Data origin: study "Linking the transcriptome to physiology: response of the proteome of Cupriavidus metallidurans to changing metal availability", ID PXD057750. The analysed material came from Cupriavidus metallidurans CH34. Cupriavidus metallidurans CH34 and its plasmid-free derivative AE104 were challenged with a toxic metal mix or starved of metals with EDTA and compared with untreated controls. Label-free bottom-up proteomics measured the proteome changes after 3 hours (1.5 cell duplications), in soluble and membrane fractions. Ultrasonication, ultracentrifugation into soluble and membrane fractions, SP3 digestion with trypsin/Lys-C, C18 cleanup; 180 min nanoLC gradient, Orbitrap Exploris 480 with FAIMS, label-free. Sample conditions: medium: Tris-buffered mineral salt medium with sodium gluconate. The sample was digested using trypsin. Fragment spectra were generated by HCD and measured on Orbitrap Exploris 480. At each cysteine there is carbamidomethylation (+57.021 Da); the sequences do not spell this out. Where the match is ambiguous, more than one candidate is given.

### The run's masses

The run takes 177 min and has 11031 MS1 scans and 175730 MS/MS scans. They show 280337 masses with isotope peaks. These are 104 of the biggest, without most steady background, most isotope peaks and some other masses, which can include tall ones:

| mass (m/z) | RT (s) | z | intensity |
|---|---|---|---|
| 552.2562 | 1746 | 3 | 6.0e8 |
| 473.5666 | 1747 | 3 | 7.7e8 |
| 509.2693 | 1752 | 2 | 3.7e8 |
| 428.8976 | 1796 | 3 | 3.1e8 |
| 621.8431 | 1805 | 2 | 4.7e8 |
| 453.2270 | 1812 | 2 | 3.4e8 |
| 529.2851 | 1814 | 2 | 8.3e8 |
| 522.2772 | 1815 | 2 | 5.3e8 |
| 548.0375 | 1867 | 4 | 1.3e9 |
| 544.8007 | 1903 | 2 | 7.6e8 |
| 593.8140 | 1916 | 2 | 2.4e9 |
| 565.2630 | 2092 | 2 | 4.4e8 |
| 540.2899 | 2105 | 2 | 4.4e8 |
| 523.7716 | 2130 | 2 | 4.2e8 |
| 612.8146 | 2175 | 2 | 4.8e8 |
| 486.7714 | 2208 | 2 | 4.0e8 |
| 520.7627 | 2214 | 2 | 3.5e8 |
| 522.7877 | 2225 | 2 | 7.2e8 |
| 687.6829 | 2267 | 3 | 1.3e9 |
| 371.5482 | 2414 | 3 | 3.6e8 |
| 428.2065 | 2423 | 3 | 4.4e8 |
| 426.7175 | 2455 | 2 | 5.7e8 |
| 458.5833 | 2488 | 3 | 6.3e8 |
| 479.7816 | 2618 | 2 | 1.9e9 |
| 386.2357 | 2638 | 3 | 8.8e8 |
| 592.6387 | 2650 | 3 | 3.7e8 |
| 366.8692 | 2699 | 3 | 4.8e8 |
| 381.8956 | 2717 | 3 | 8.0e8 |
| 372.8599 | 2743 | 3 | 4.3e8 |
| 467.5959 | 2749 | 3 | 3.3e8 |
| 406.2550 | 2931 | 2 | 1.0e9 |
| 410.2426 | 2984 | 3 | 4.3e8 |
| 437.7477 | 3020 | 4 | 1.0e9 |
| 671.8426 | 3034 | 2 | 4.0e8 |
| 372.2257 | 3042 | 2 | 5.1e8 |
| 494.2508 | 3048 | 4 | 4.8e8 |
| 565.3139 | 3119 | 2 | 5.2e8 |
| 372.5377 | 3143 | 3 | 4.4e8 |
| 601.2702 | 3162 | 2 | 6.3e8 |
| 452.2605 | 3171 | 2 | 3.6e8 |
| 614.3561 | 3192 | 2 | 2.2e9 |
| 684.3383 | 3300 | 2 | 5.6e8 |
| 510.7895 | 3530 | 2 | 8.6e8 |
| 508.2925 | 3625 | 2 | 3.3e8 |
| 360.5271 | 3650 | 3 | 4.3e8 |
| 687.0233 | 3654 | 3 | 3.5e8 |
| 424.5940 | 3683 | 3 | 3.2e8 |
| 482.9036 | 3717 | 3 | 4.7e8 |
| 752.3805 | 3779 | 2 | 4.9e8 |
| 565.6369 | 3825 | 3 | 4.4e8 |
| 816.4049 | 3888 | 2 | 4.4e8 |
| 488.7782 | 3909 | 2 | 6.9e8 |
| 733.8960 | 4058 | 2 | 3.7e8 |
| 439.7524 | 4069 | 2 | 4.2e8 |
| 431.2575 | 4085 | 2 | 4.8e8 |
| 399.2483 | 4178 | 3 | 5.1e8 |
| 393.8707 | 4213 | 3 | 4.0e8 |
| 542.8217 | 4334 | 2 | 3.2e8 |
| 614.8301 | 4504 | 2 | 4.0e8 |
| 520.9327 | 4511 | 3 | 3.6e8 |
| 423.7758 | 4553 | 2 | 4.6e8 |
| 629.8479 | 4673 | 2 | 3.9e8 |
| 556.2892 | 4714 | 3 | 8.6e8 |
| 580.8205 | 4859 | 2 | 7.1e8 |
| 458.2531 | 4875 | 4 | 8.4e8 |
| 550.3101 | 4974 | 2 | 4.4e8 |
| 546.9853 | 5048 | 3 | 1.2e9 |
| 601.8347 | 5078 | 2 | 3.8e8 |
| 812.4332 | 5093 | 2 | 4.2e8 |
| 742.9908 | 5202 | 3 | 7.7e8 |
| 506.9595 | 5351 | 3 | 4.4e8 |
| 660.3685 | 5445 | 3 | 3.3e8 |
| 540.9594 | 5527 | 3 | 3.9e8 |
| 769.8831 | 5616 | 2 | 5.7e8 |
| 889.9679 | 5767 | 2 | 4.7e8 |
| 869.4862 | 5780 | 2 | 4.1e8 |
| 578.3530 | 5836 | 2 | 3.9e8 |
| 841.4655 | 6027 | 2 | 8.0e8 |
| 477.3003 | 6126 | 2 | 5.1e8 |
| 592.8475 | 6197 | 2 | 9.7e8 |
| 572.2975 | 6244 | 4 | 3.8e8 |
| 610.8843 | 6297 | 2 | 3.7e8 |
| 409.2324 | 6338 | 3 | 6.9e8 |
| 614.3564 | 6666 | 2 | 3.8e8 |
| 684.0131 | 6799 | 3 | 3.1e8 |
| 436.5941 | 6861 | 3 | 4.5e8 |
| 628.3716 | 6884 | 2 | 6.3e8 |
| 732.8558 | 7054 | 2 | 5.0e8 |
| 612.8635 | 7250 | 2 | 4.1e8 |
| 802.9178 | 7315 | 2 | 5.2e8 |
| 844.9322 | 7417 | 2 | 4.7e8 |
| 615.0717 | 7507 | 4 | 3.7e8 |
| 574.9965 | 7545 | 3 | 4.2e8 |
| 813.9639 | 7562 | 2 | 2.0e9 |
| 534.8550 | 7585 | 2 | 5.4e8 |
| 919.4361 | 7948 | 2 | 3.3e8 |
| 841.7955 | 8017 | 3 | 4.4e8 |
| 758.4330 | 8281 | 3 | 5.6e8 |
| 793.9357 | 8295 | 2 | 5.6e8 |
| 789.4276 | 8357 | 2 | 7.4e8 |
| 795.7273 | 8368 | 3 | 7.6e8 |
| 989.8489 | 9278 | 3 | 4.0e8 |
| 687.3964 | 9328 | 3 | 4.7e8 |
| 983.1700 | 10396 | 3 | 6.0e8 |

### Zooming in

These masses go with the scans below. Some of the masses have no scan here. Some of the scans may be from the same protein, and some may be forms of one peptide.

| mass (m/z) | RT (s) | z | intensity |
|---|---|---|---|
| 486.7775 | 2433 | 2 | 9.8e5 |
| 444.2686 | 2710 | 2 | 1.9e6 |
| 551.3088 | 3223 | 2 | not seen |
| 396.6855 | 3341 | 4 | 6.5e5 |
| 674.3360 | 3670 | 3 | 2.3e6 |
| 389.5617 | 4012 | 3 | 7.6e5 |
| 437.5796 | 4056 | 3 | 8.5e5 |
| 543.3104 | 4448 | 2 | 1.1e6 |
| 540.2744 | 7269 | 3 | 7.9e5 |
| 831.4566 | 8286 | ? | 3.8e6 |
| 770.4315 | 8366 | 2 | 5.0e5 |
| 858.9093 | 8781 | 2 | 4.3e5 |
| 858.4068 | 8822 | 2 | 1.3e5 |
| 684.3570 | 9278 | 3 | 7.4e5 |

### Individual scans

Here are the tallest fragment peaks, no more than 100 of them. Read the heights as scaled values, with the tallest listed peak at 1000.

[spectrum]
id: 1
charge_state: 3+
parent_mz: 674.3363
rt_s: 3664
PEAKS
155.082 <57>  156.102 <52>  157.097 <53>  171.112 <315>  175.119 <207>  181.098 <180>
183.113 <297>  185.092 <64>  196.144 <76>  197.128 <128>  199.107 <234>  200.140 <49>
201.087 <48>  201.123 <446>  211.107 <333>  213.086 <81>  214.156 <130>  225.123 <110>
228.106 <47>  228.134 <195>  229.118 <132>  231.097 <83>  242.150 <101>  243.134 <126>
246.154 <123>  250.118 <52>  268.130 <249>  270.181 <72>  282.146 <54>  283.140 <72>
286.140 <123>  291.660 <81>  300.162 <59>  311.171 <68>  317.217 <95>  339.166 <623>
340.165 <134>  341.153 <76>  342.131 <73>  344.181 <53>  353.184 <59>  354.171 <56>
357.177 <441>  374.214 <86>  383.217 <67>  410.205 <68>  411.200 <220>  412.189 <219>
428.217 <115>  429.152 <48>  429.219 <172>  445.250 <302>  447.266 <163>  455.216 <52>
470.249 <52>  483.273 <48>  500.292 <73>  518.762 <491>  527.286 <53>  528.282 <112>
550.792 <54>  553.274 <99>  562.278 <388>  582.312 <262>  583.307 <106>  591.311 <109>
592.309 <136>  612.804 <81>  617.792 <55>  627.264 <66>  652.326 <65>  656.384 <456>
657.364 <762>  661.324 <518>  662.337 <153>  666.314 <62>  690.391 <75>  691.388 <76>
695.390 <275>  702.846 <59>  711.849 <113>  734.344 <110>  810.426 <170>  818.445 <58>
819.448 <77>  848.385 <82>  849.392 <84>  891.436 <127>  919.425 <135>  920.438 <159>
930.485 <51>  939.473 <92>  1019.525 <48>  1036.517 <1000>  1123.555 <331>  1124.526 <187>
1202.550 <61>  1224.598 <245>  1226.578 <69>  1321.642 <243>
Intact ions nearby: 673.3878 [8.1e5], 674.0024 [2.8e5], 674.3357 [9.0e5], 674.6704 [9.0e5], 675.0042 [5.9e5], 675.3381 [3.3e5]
Peptide matches:
1) EVQLETPTSPEDLHAQAR - near certain, 99%
Marked peaks: 157.097 [SP-CO internal], 171.112 [TP-CO internal], 175.119 [y1], 181.098 [TP-H2O internal], 185.092 [SP internal], 199.107 [TP internal], 200.140 [VQ-CO internal], 201.123 [a2], 211.107 [b2-H2O], 213.086 [ET-H2O internal], 214.156 [QL-CO internal], 225.123 [LE-H2O internal], 228.134 [VQ internal], 229.118 [b2], 231.097 [ET internal], 242.150 [QL internal], 243.134 [LE internal], 246.154 [y2], 268.130 [PTS-H2O internal], 283.140 [y5-NH3++], 286.140 [PTS internal], 291.660 [y5++], 339.166 [b3-H2O], 342.131 [PED internal], 344.181 [LET internal], 357.177 [b3], 374.214 [y3], 428.217 [y4-NH3], 445.250 [y4], 455.216 [PEDL internal], 518.762 [y9++], 553.274 [y10-H2O++], 562.278 [y10++], 582.312 [y5], 612.804 [y11++], 627.264 [PTSPED internal], 652.326 [y12-H2O++], 661.324 [y12++], 695.390 [y6], 702.846 [y13-H2O++], 711.849 [y13++], 810.426 [y7], 939.473 [y8], 1036.517 [y9], 1123.555 [y10], 1224.598 [y11], 1321.642 [y12]

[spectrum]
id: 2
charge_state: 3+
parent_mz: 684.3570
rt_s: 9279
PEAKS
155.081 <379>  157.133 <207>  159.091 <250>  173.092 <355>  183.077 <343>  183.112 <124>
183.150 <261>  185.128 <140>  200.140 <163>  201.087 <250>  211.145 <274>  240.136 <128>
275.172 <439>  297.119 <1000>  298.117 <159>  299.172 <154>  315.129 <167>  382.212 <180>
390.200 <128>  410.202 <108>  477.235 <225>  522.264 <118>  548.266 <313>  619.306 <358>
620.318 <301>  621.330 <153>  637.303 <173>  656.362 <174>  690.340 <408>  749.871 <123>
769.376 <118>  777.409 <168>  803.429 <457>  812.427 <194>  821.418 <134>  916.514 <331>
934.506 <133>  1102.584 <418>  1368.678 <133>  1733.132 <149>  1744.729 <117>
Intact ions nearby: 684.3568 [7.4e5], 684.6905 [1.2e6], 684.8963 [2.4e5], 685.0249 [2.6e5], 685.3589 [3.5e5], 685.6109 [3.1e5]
Peptide matches:
1) EANLAALEHWILAAASDGAK - near certain, 99%
Marked peaks: 157.133 [LA-CO internal], 159.091 [imm(W)], 173.092 [a2], 183.077 [b2-H2O], 185.128 [LA internal], 200.140 [y2-H2O], 201.087 [b2], 275.172 [y3], 297.119 [b3-H2O], 299.172 [ANL internal], 315.129 [b3], 390.200 [y4], 410.202 [b4-H2O], 477.235 [y5], 548.266 [y6], 619.306 [y7], 620.318 [y12++], 690.340 [y8], 803.429 [y9], 812.427 [b8], 916.514 [y10], 1102.584 [y11], 1368.678 [y13]

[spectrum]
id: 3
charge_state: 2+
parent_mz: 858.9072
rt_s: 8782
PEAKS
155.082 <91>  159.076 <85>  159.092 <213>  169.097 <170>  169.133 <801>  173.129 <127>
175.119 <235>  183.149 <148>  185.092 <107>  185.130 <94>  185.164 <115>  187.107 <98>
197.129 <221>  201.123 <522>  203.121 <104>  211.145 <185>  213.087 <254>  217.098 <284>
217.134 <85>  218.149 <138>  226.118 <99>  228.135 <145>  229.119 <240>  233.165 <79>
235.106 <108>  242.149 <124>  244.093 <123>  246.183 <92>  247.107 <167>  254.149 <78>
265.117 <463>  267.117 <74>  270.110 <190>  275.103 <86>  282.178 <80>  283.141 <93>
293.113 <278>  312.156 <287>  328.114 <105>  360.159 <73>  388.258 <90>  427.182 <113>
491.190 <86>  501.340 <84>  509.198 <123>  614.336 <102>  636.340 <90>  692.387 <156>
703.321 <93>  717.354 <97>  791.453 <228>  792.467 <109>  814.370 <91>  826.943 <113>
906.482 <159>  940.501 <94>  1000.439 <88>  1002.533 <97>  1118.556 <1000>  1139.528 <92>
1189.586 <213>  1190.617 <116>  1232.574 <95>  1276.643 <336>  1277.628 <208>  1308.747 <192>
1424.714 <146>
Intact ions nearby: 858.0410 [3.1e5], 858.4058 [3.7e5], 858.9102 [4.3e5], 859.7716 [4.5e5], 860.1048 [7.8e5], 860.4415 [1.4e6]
Peptide matches:
1) EYFSAPDDVWAIFR picked at isotope +1 - near certain, 99%
Marked peaks: 159.092 [imm(W)], 175.119 [y1], 265.117 [a2], 275.103 [b2-H2O], 293.113 [b2], 328.114 [PDD internal], 427.182 [PDDV internal], 509.198 [b4-H2O], 692.387 [y5], 791.453 [y6], 906.482 [y7], 1118.556 [y9], 1189.586 [y10], 1276.643 [y11]

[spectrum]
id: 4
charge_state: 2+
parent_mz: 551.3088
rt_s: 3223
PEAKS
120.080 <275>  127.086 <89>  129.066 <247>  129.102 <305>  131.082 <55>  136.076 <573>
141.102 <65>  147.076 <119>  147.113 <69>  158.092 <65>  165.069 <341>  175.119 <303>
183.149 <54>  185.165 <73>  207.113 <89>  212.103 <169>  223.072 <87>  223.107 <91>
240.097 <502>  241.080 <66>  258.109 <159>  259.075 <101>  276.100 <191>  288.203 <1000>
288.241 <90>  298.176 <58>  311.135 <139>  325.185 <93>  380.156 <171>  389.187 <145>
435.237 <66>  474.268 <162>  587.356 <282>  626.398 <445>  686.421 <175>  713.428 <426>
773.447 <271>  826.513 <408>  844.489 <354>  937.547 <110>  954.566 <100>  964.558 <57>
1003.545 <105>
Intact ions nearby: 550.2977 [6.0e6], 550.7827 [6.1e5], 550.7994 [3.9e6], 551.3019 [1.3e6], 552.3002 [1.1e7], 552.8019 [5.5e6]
Peptide matches:
1) M[Oxidation]QLSPLIQR - near certain, 99%
Marked peaks: 158.092 [y1-NH3], 175.119 [y1], 212.103 [b2-CH4SO], 259.075 [b2-NH3], 276.100 [b2], 298.176 [LSP internal], 325.185 [b3-CH4SO], 389.187 [b3], 626.398 [y5], 713.428 [y6], 826.513 [y7], 937.547 [y8-NH3], 954.566 [y8]
Likely also present: EQASVIADIR, charge 2, m/z 551.30; its peaks: 258.109 [b2], 288.203 [y2], 474.268 [y4], 686.421 [y6], 773.447 [y7], 844.489 [y8]

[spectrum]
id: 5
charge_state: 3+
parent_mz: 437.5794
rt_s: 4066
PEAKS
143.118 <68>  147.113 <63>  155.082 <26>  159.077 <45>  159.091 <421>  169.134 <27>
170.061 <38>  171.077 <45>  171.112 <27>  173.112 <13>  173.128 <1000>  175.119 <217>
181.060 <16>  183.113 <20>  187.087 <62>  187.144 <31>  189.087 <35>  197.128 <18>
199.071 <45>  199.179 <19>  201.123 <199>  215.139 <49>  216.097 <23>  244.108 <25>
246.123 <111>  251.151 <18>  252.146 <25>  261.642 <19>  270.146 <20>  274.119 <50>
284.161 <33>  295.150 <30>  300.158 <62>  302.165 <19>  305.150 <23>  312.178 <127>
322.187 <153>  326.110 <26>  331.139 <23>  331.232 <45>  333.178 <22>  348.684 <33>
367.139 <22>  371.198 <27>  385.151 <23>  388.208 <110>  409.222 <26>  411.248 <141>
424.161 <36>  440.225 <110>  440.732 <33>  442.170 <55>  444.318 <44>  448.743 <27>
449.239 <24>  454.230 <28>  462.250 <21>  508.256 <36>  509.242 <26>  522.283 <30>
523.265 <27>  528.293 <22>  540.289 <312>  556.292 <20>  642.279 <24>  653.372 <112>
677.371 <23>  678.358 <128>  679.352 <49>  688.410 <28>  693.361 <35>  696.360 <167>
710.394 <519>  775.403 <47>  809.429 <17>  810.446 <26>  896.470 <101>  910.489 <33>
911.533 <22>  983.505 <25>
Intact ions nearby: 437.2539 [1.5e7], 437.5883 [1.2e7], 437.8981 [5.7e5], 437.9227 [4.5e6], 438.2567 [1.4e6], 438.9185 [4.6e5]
Peptide matches:
1) ISSLTLPHGMVR - near certain, 99%
Marked peaks: 173.128 [a2], 175.119 [y1], 183.113 [b2-H2O], 201.123 [b2], 270.146 [b3-H2O], 300.158 [y5++], 348.684 [y6++], 462.250 [y4], 696.360 [y6], 910.489 [y8]
Likely also present: SLESWGIEVHR, charge 3, m/z 438.23; its peaks: 312.178 [y2], 411.248 [y3], 540.289 [y4], 653.372 [y5], 710.394 [y6], 896.470 [y7], 983.505 [y8]

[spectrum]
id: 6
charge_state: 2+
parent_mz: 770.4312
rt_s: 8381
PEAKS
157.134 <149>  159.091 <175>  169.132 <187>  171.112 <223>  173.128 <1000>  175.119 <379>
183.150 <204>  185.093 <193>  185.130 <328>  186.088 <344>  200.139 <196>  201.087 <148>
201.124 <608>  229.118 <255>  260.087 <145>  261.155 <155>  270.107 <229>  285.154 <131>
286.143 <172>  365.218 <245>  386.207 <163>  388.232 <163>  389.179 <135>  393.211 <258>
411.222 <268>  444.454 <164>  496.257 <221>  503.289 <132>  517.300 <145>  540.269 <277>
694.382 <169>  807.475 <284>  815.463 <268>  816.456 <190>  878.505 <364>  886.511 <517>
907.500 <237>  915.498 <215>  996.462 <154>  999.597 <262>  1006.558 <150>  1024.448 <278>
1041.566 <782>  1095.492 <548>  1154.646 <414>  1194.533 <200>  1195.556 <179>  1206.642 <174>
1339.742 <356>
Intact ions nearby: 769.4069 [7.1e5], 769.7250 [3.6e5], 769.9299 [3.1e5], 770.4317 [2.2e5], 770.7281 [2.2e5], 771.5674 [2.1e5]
Peptide matches:
1) TVGQIYALLFTASR - near certain, 99%
Marked peaks: 173.128 [a2], 175.119 [y1], 201.124 [b2], 285.154 [VGQ internal], 386.207 [b4], 694.382 [y6], 807.475 [y7], 878.505 [y8], 1041.566 [y9], 1154.646 [y10], 1339.742 [y12]

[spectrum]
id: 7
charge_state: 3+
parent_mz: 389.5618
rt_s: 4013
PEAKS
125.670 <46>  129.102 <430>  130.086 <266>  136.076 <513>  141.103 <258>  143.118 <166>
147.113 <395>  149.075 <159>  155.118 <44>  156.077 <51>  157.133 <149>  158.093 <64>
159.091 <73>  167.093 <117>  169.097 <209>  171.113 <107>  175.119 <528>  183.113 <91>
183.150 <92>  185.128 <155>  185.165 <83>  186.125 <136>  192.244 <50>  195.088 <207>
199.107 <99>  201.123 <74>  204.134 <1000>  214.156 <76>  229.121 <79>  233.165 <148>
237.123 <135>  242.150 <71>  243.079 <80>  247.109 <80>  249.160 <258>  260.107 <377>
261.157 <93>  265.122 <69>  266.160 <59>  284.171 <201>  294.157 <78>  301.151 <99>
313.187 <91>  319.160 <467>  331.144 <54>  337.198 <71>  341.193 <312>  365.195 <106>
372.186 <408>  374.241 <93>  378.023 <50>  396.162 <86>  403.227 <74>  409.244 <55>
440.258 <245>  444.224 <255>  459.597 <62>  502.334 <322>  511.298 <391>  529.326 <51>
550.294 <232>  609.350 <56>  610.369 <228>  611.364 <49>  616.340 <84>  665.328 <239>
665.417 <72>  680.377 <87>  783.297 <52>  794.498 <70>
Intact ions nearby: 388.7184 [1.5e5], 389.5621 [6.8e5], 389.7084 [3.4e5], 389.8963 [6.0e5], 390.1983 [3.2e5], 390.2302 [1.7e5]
Peptide matches:
1) MQLAIVAVGHK - near certain, 99%
Marked peaks: 129.102 [y1-H2O], 130.086 [y1-NH3], 147.113 [y1], 243.079 [b2-NH3], 260.107 [b2], 266.160 [y2-H2O], 284.171 [y2], 294.157 [VGH internal], 313.187 [QLA internal], 341.193 [y3], 365.195 [AVGH internal], 440.258 [y4], 444.224 [b4], 511.298 [y5], 610.369 [y6], 794.498 [y8]

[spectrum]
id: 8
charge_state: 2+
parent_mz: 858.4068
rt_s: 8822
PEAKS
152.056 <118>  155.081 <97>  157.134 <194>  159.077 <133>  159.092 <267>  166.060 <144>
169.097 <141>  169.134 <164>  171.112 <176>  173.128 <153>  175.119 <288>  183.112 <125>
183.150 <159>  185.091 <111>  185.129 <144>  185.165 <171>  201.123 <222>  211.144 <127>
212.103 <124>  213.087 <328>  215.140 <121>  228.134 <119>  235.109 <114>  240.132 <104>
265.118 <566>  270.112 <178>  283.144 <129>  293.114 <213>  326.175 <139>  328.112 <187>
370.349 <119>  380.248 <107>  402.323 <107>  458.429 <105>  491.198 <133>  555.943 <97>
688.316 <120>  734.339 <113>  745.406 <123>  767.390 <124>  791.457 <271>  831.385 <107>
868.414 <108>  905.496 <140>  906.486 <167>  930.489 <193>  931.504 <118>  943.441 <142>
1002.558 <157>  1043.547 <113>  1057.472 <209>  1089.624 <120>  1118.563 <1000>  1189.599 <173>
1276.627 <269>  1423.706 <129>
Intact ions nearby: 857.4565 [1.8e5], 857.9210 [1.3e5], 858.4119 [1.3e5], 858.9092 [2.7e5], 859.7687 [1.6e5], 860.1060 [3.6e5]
Peptide matches:
1) EYFSAPDDVWAIFR - near certain, 99%
Marked peaks: 159.092 [imm(W)], 175.119 [y1], 265.118 [a2], 293.114 [b2], 328.112 [PDD internal], 791.457 [y6], 906.486 [y7], 1118.563 [y9], 1189.599 [y10], 1276.627 [y11], 1423.706 [y12]

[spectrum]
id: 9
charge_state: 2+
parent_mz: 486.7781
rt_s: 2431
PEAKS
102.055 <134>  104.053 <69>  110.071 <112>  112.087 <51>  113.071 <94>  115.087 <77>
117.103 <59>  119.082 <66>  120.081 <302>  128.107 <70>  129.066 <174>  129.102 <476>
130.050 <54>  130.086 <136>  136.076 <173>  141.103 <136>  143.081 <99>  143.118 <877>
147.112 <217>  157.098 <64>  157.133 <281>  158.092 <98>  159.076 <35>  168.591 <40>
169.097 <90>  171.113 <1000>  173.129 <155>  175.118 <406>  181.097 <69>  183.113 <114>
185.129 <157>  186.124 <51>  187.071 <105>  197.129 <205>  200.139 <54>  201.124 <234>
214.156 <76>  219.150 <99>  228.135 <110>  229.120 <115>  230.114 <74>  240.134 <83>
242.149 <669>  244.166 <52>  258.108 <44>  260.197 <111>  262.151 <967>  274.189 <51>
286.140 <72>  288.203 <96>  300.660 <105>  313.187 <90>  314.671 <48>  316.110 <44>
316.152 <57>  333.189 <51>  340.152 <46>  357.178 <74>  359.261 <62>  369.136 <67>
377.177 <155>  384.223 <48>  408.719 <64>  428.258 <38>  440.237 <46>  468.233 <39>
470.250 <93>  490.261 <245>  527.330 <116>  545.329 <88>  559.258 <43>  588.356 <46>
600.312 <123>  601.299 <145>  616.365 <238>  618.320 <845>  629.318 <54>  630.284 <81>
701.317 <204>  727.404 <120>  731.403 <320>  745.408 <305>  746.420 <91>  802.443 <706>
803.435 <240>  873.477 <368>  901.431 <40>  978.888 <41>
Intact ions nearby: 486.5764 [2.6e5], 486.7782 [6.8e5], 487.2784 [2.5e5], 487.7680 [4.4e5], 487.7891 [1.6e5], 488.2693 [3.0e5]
Peptide matches:
1) VAAIQIDSR - near certain, 99%
Marked peaks: 112.087 [imm(R-NH3)], 115.087 [AA-CO internal], 143.081 [AA internal], 143.118 [a2], 157.133 [AI-CO internal], 158.092 [y1-NH3], 171.113 [b2], 175.118 [y1], 185.129 [AI internal], 201.124 [ID-CO internal], 214.156 [a3], 229.120 [ID internal], 242.149 [b3], 262.151 [y2], 300.660 [y5-H2O++], 313.187 [AIQ internal], 316.152 [IDS internal], 357.178 [QID internal], 377.177 [y3], 384.223 [AAIQ internal], 490.261 [y4], 600.312 [y5-H2O], 601.299 [y5-NH3], 618.320 [y5], 731.403 [y6], 802.443 [y7], 873.477 [y8]

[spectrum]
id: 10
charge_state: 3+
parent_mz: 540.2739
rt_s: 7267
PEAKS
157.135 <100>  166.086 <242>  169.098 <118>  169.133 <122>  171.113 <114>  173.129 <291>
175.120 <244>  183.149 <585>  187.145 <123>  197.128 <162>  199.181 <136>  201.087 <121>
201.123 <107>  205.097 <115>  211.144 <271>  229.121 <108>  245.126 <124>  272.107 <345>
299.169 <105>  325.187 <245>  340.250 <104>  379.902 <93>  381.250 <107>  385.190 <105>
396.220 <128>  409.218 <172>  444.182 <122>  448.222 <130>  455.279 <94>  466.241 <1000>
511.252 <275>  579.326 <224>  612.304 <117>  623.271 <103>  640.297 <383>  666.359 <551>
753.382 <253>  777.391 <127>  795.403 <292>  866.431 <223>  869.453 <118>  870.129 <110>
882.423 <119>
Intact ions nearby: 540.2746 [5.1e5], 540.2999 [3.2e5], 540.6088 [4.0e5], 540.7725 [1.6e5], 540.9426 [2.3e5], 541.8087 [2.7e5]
Peptide matches:
1) PLNADEIAESLGFSR - near certain, 99%
Marked peaks: 171.113 [LG internal], 173.129 [SL-CO internal], 175.120 [y1], 183.149 [a2], 201.087 [AE internal], 201.123 [SL internal], 205.097 [GF internal], 211.144 [b2], 245.126 [y2-NH3], 299.169 [LNA internal], 325.187 [b3], 396.220 [b4], 409.218 [y3], 466.241 [y4], 511.252 [b5], 579.326 [y5], 612.304 [y11++], 623.271 [b6-NH3], 640.297 [b6], 666.359 [y6], 753.382 [b7], 777.391 [y7-H2O], 795.403 [y7], 866.431 [y8]

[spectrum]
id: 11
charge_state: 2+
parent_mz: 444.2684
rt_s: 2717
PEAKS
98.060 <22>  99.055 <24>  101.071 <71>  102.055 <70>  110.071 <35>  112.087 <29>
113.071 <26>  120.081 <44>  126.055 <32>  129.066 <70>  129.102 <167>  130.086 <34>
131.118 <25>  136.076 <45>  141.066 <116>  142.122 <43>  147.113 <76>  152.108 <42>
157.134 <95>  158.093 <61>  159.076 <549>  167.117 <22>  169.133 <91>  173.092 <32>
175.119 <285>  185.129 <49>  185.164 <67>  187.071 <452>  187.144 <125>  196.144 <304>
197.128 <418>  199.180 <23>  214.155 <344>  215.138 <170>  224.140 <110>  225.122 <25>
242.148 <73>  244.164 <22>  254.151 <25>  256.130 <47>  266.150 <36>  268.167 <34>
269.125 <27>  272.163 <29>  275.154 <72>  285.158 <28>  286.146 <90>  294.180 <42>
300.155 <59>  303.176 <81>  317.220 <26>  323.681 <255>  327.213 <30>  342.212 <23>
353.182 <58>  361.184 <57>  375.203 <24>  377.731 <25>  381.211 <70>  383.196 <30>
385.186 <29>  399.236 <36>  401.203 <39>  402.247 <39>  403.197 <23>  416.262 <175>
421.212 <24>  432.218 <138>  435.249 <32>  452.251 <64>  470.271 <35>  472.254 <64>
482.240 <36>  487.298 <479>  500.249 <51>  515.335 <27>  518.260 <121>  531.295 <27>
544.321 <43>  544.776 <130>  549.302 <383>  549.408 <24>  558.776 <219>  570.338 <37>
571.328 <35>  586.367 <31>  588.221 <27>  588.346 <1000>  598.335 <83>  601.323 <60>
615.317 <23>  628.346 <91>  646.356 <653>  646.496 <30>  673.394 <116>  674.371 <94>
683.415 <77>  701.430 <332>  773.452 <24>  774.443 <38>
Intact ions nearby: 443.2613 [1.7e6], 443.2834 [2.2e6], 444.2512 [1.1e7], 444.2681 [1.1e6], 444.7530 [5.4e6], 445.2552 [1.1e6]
Peptide matches:
1) LTSAIGIGR - likely, 75%
Marked peaks: 112.087 [imm(R-NH3)], 158.093 [y1-NH3], 175.119 [y1], 187.144 [a2], 197.128 [b2-H2O], 215.138 [b2], 327.213 [y3-H2O], 402.247 [y4], 515.335 [y5], 586.367 [y6], 673.394 [y7], 774.443 [y8]
Likely also present: QLPPASFK, charge 2, m/z 444.25; its peaks: 147.113 [y1], 242.148 [b2], 294.180 [y2], 381.211 [y3], 452.251 [y4], 549.302 [y5], 646.356 [y6]

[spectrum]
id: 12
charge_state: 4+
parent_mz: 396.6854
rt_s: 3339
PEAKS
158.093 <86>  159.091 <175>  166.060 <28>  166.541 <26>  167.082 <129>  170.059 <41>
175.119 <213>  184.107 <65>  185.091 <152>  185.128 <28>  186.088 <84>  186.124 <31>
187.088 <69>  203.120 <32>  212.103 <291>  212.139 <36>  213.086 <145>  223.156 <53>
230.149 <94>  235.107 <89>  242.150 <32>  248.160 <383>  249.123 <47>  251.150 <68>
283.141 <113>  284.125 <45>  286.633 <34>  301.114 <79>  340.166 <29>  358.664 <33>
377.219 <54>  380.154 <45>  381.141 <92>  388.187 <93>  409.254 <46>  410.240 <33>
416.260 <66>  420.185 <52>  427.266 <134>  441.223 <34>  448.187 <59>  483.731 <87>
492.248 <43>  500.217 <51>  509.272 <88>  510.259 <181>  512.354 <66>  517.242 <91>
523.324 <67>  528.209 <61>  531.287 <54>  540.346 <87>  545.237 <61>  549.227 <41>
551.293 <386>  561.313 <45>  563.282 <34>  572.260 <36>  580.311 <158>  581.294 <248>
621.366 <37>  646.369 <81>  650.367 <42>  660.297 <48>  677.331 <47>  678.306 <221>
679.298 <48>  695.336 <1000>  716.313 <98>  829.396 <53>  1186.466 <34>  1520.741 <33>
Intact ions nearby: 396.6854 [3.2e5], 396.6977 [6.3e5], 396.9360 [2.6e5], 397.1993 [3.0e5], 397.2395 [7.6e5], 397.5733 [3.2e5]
Peptide matches:
1) TGCWIHLGSMHER - very likely, 90%
Marked peaks: 158.093 [y1-NH3], 159.091 [imm(W)], 175.119 [y1], 286.633 [y4++], 358.664 [y6++], 441.223 [y3], 483.731 [y8++], 572.260 [y4], 716.313 [y6], 829.396 [y7]

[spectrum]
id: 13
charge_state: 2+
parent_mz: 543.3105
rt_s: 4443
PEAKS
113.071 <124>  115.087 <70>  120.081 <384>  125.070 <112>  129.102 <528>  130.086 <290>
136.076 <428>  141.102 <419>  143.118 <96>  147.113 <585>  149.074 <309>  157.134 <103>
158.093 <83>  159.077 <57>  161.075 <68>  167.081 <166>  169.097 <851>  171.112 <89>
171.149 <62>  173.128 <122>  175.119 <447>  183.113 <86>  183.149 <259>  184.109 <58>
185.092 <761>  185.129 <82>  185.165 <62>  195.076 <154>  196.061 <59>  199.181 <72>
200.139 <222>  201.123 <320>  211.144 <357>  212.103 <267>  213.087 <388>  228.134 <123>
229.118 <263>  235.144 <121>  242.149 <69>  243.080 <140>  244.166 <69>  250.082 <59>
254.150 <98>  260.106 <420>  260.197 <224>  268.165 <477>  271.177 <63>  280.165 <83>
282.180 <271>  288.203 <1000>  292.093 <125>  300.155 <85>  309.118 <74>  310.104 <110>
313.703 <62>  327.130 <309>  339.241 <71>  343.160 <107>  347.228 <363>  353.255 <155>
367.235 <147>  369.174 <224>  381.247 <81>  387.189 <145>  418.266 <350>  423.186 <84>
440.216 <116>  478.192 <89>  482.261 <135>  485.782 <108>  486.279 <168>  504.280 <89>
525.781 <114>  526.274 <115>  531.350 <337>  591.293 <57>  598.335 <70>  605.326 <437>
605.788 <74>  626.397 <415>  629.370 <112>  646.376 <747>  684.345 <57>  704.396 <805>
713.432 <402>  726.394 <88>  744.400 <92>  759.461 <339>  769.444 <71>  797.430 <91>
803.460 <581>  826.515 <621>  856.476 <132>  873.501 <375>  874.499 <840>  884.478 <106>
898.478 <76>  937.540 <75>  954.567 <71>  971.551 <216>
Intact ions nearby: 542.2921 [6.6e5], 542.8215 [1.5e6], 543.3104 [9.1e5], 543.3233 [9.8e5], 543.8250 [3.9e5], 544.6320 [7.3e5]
Compared with scan 4, the neutral mass is about 16.00 Da lighter. The peaks in common include scan 4's y1, y5, y6, y7 and y8. Shifted by that mass: that scan's b2 to 260.106.
Peptide matches:
1) MQLSPLIQR - very likely, 90%
Marked peaks: 158.093 [y1-NH3], 175.119 [y1], 243.080 [b2-NH3], 260.106 [b2], 313.703 [y5++], 626.397 [y5], 713.432 [y6], 826.515 [y7], 937.540 [y8-NH3], 954.567 [y8]
Likely also present: LPAVVTTDLR, charge 2, m/z 542.82; its peaks: 211.144 [b2], 282.180 [b3], 288.203 [y2], 381.247 [b4], 504.280 [y4], 605.326 [y5], 704.396 [y6], 803.460 [y7], 874.499 [y8], 971.551 [y9]

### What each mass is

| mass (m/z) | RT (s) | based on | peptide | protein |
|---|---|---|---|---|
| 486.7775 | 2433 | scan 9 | VAAIQIDSR | nit |
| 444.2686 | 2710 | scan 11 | LTSAIGIGR (uncertain) | HTH marR-type domain-containing protein (Q1LCN6), if the peptide is right |
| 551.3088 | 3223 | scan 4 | M[Oxidation]QLSPLIQR | HTH marR-type domain-containing protein (Q1LCN6) |
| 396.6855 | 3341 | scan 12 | TGCWIHLGSMHER | nit |
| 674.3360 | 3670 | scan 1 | EVQLETPTSPEDLHAQAR | HTH marR-type domain-containing protein (Q1LCN6) |
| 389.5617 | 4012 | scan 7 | MQLAIVAVGHK | rlmH |
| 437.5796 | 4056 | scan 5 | ISSLTLPHGMVR | rlmH |
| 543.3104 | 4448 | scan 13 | MQLSPLIQR | HTH marR-type domain-containing protein (Q1LCN6) |
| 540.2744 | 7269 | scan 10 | PLNADEIAESLGFSR | HTH marR-type domain-containing protein (Q1LCN6) |
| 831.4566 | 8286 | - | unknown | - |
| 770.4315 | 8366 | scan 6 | TVGQIYALLFTASR | HTH marR-type domain-containing protein (Q1LCN6) |
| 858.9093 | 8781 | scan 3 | EYFSAPDDVWAIFR picked at isotope +1 | HTH marR-type domain-containing protein (Q1LCN6) |
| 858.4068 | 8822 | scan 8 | EYFSAPDDVWAIFR | HTH marR-type domain-containing protein (Q1LCN6) |
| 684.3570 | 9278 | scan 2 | EANLAALEHWILAAASDGAK | nit |

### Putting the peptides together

- Scans 1, 3, 4, 6, 8, 10 and 13: 5 peptides of HTH marR-type domain-containing protein (Rmet_5231, Q1LCN6). These scans cover residues 1-9, 26-54, 81-94 and 114-131 of its 214 residues. Scan 11 may belong here too.
- Scans 2, 9 and 12: 3 peptides of Nitrilase/N-carbamoyl-D-aminoacid amidohydrolase (nit, Q1LEX6). These scans cover residues 6-14, 18-37 and 76-88 of its 278 residues.
- Scans 5 and 7: 2 peptides of Ribosomal RNA large subunit methyltransferase H (rlmH, Q1LQB0). These scans cover residues 1-11 and 126-137 of its 159 residues.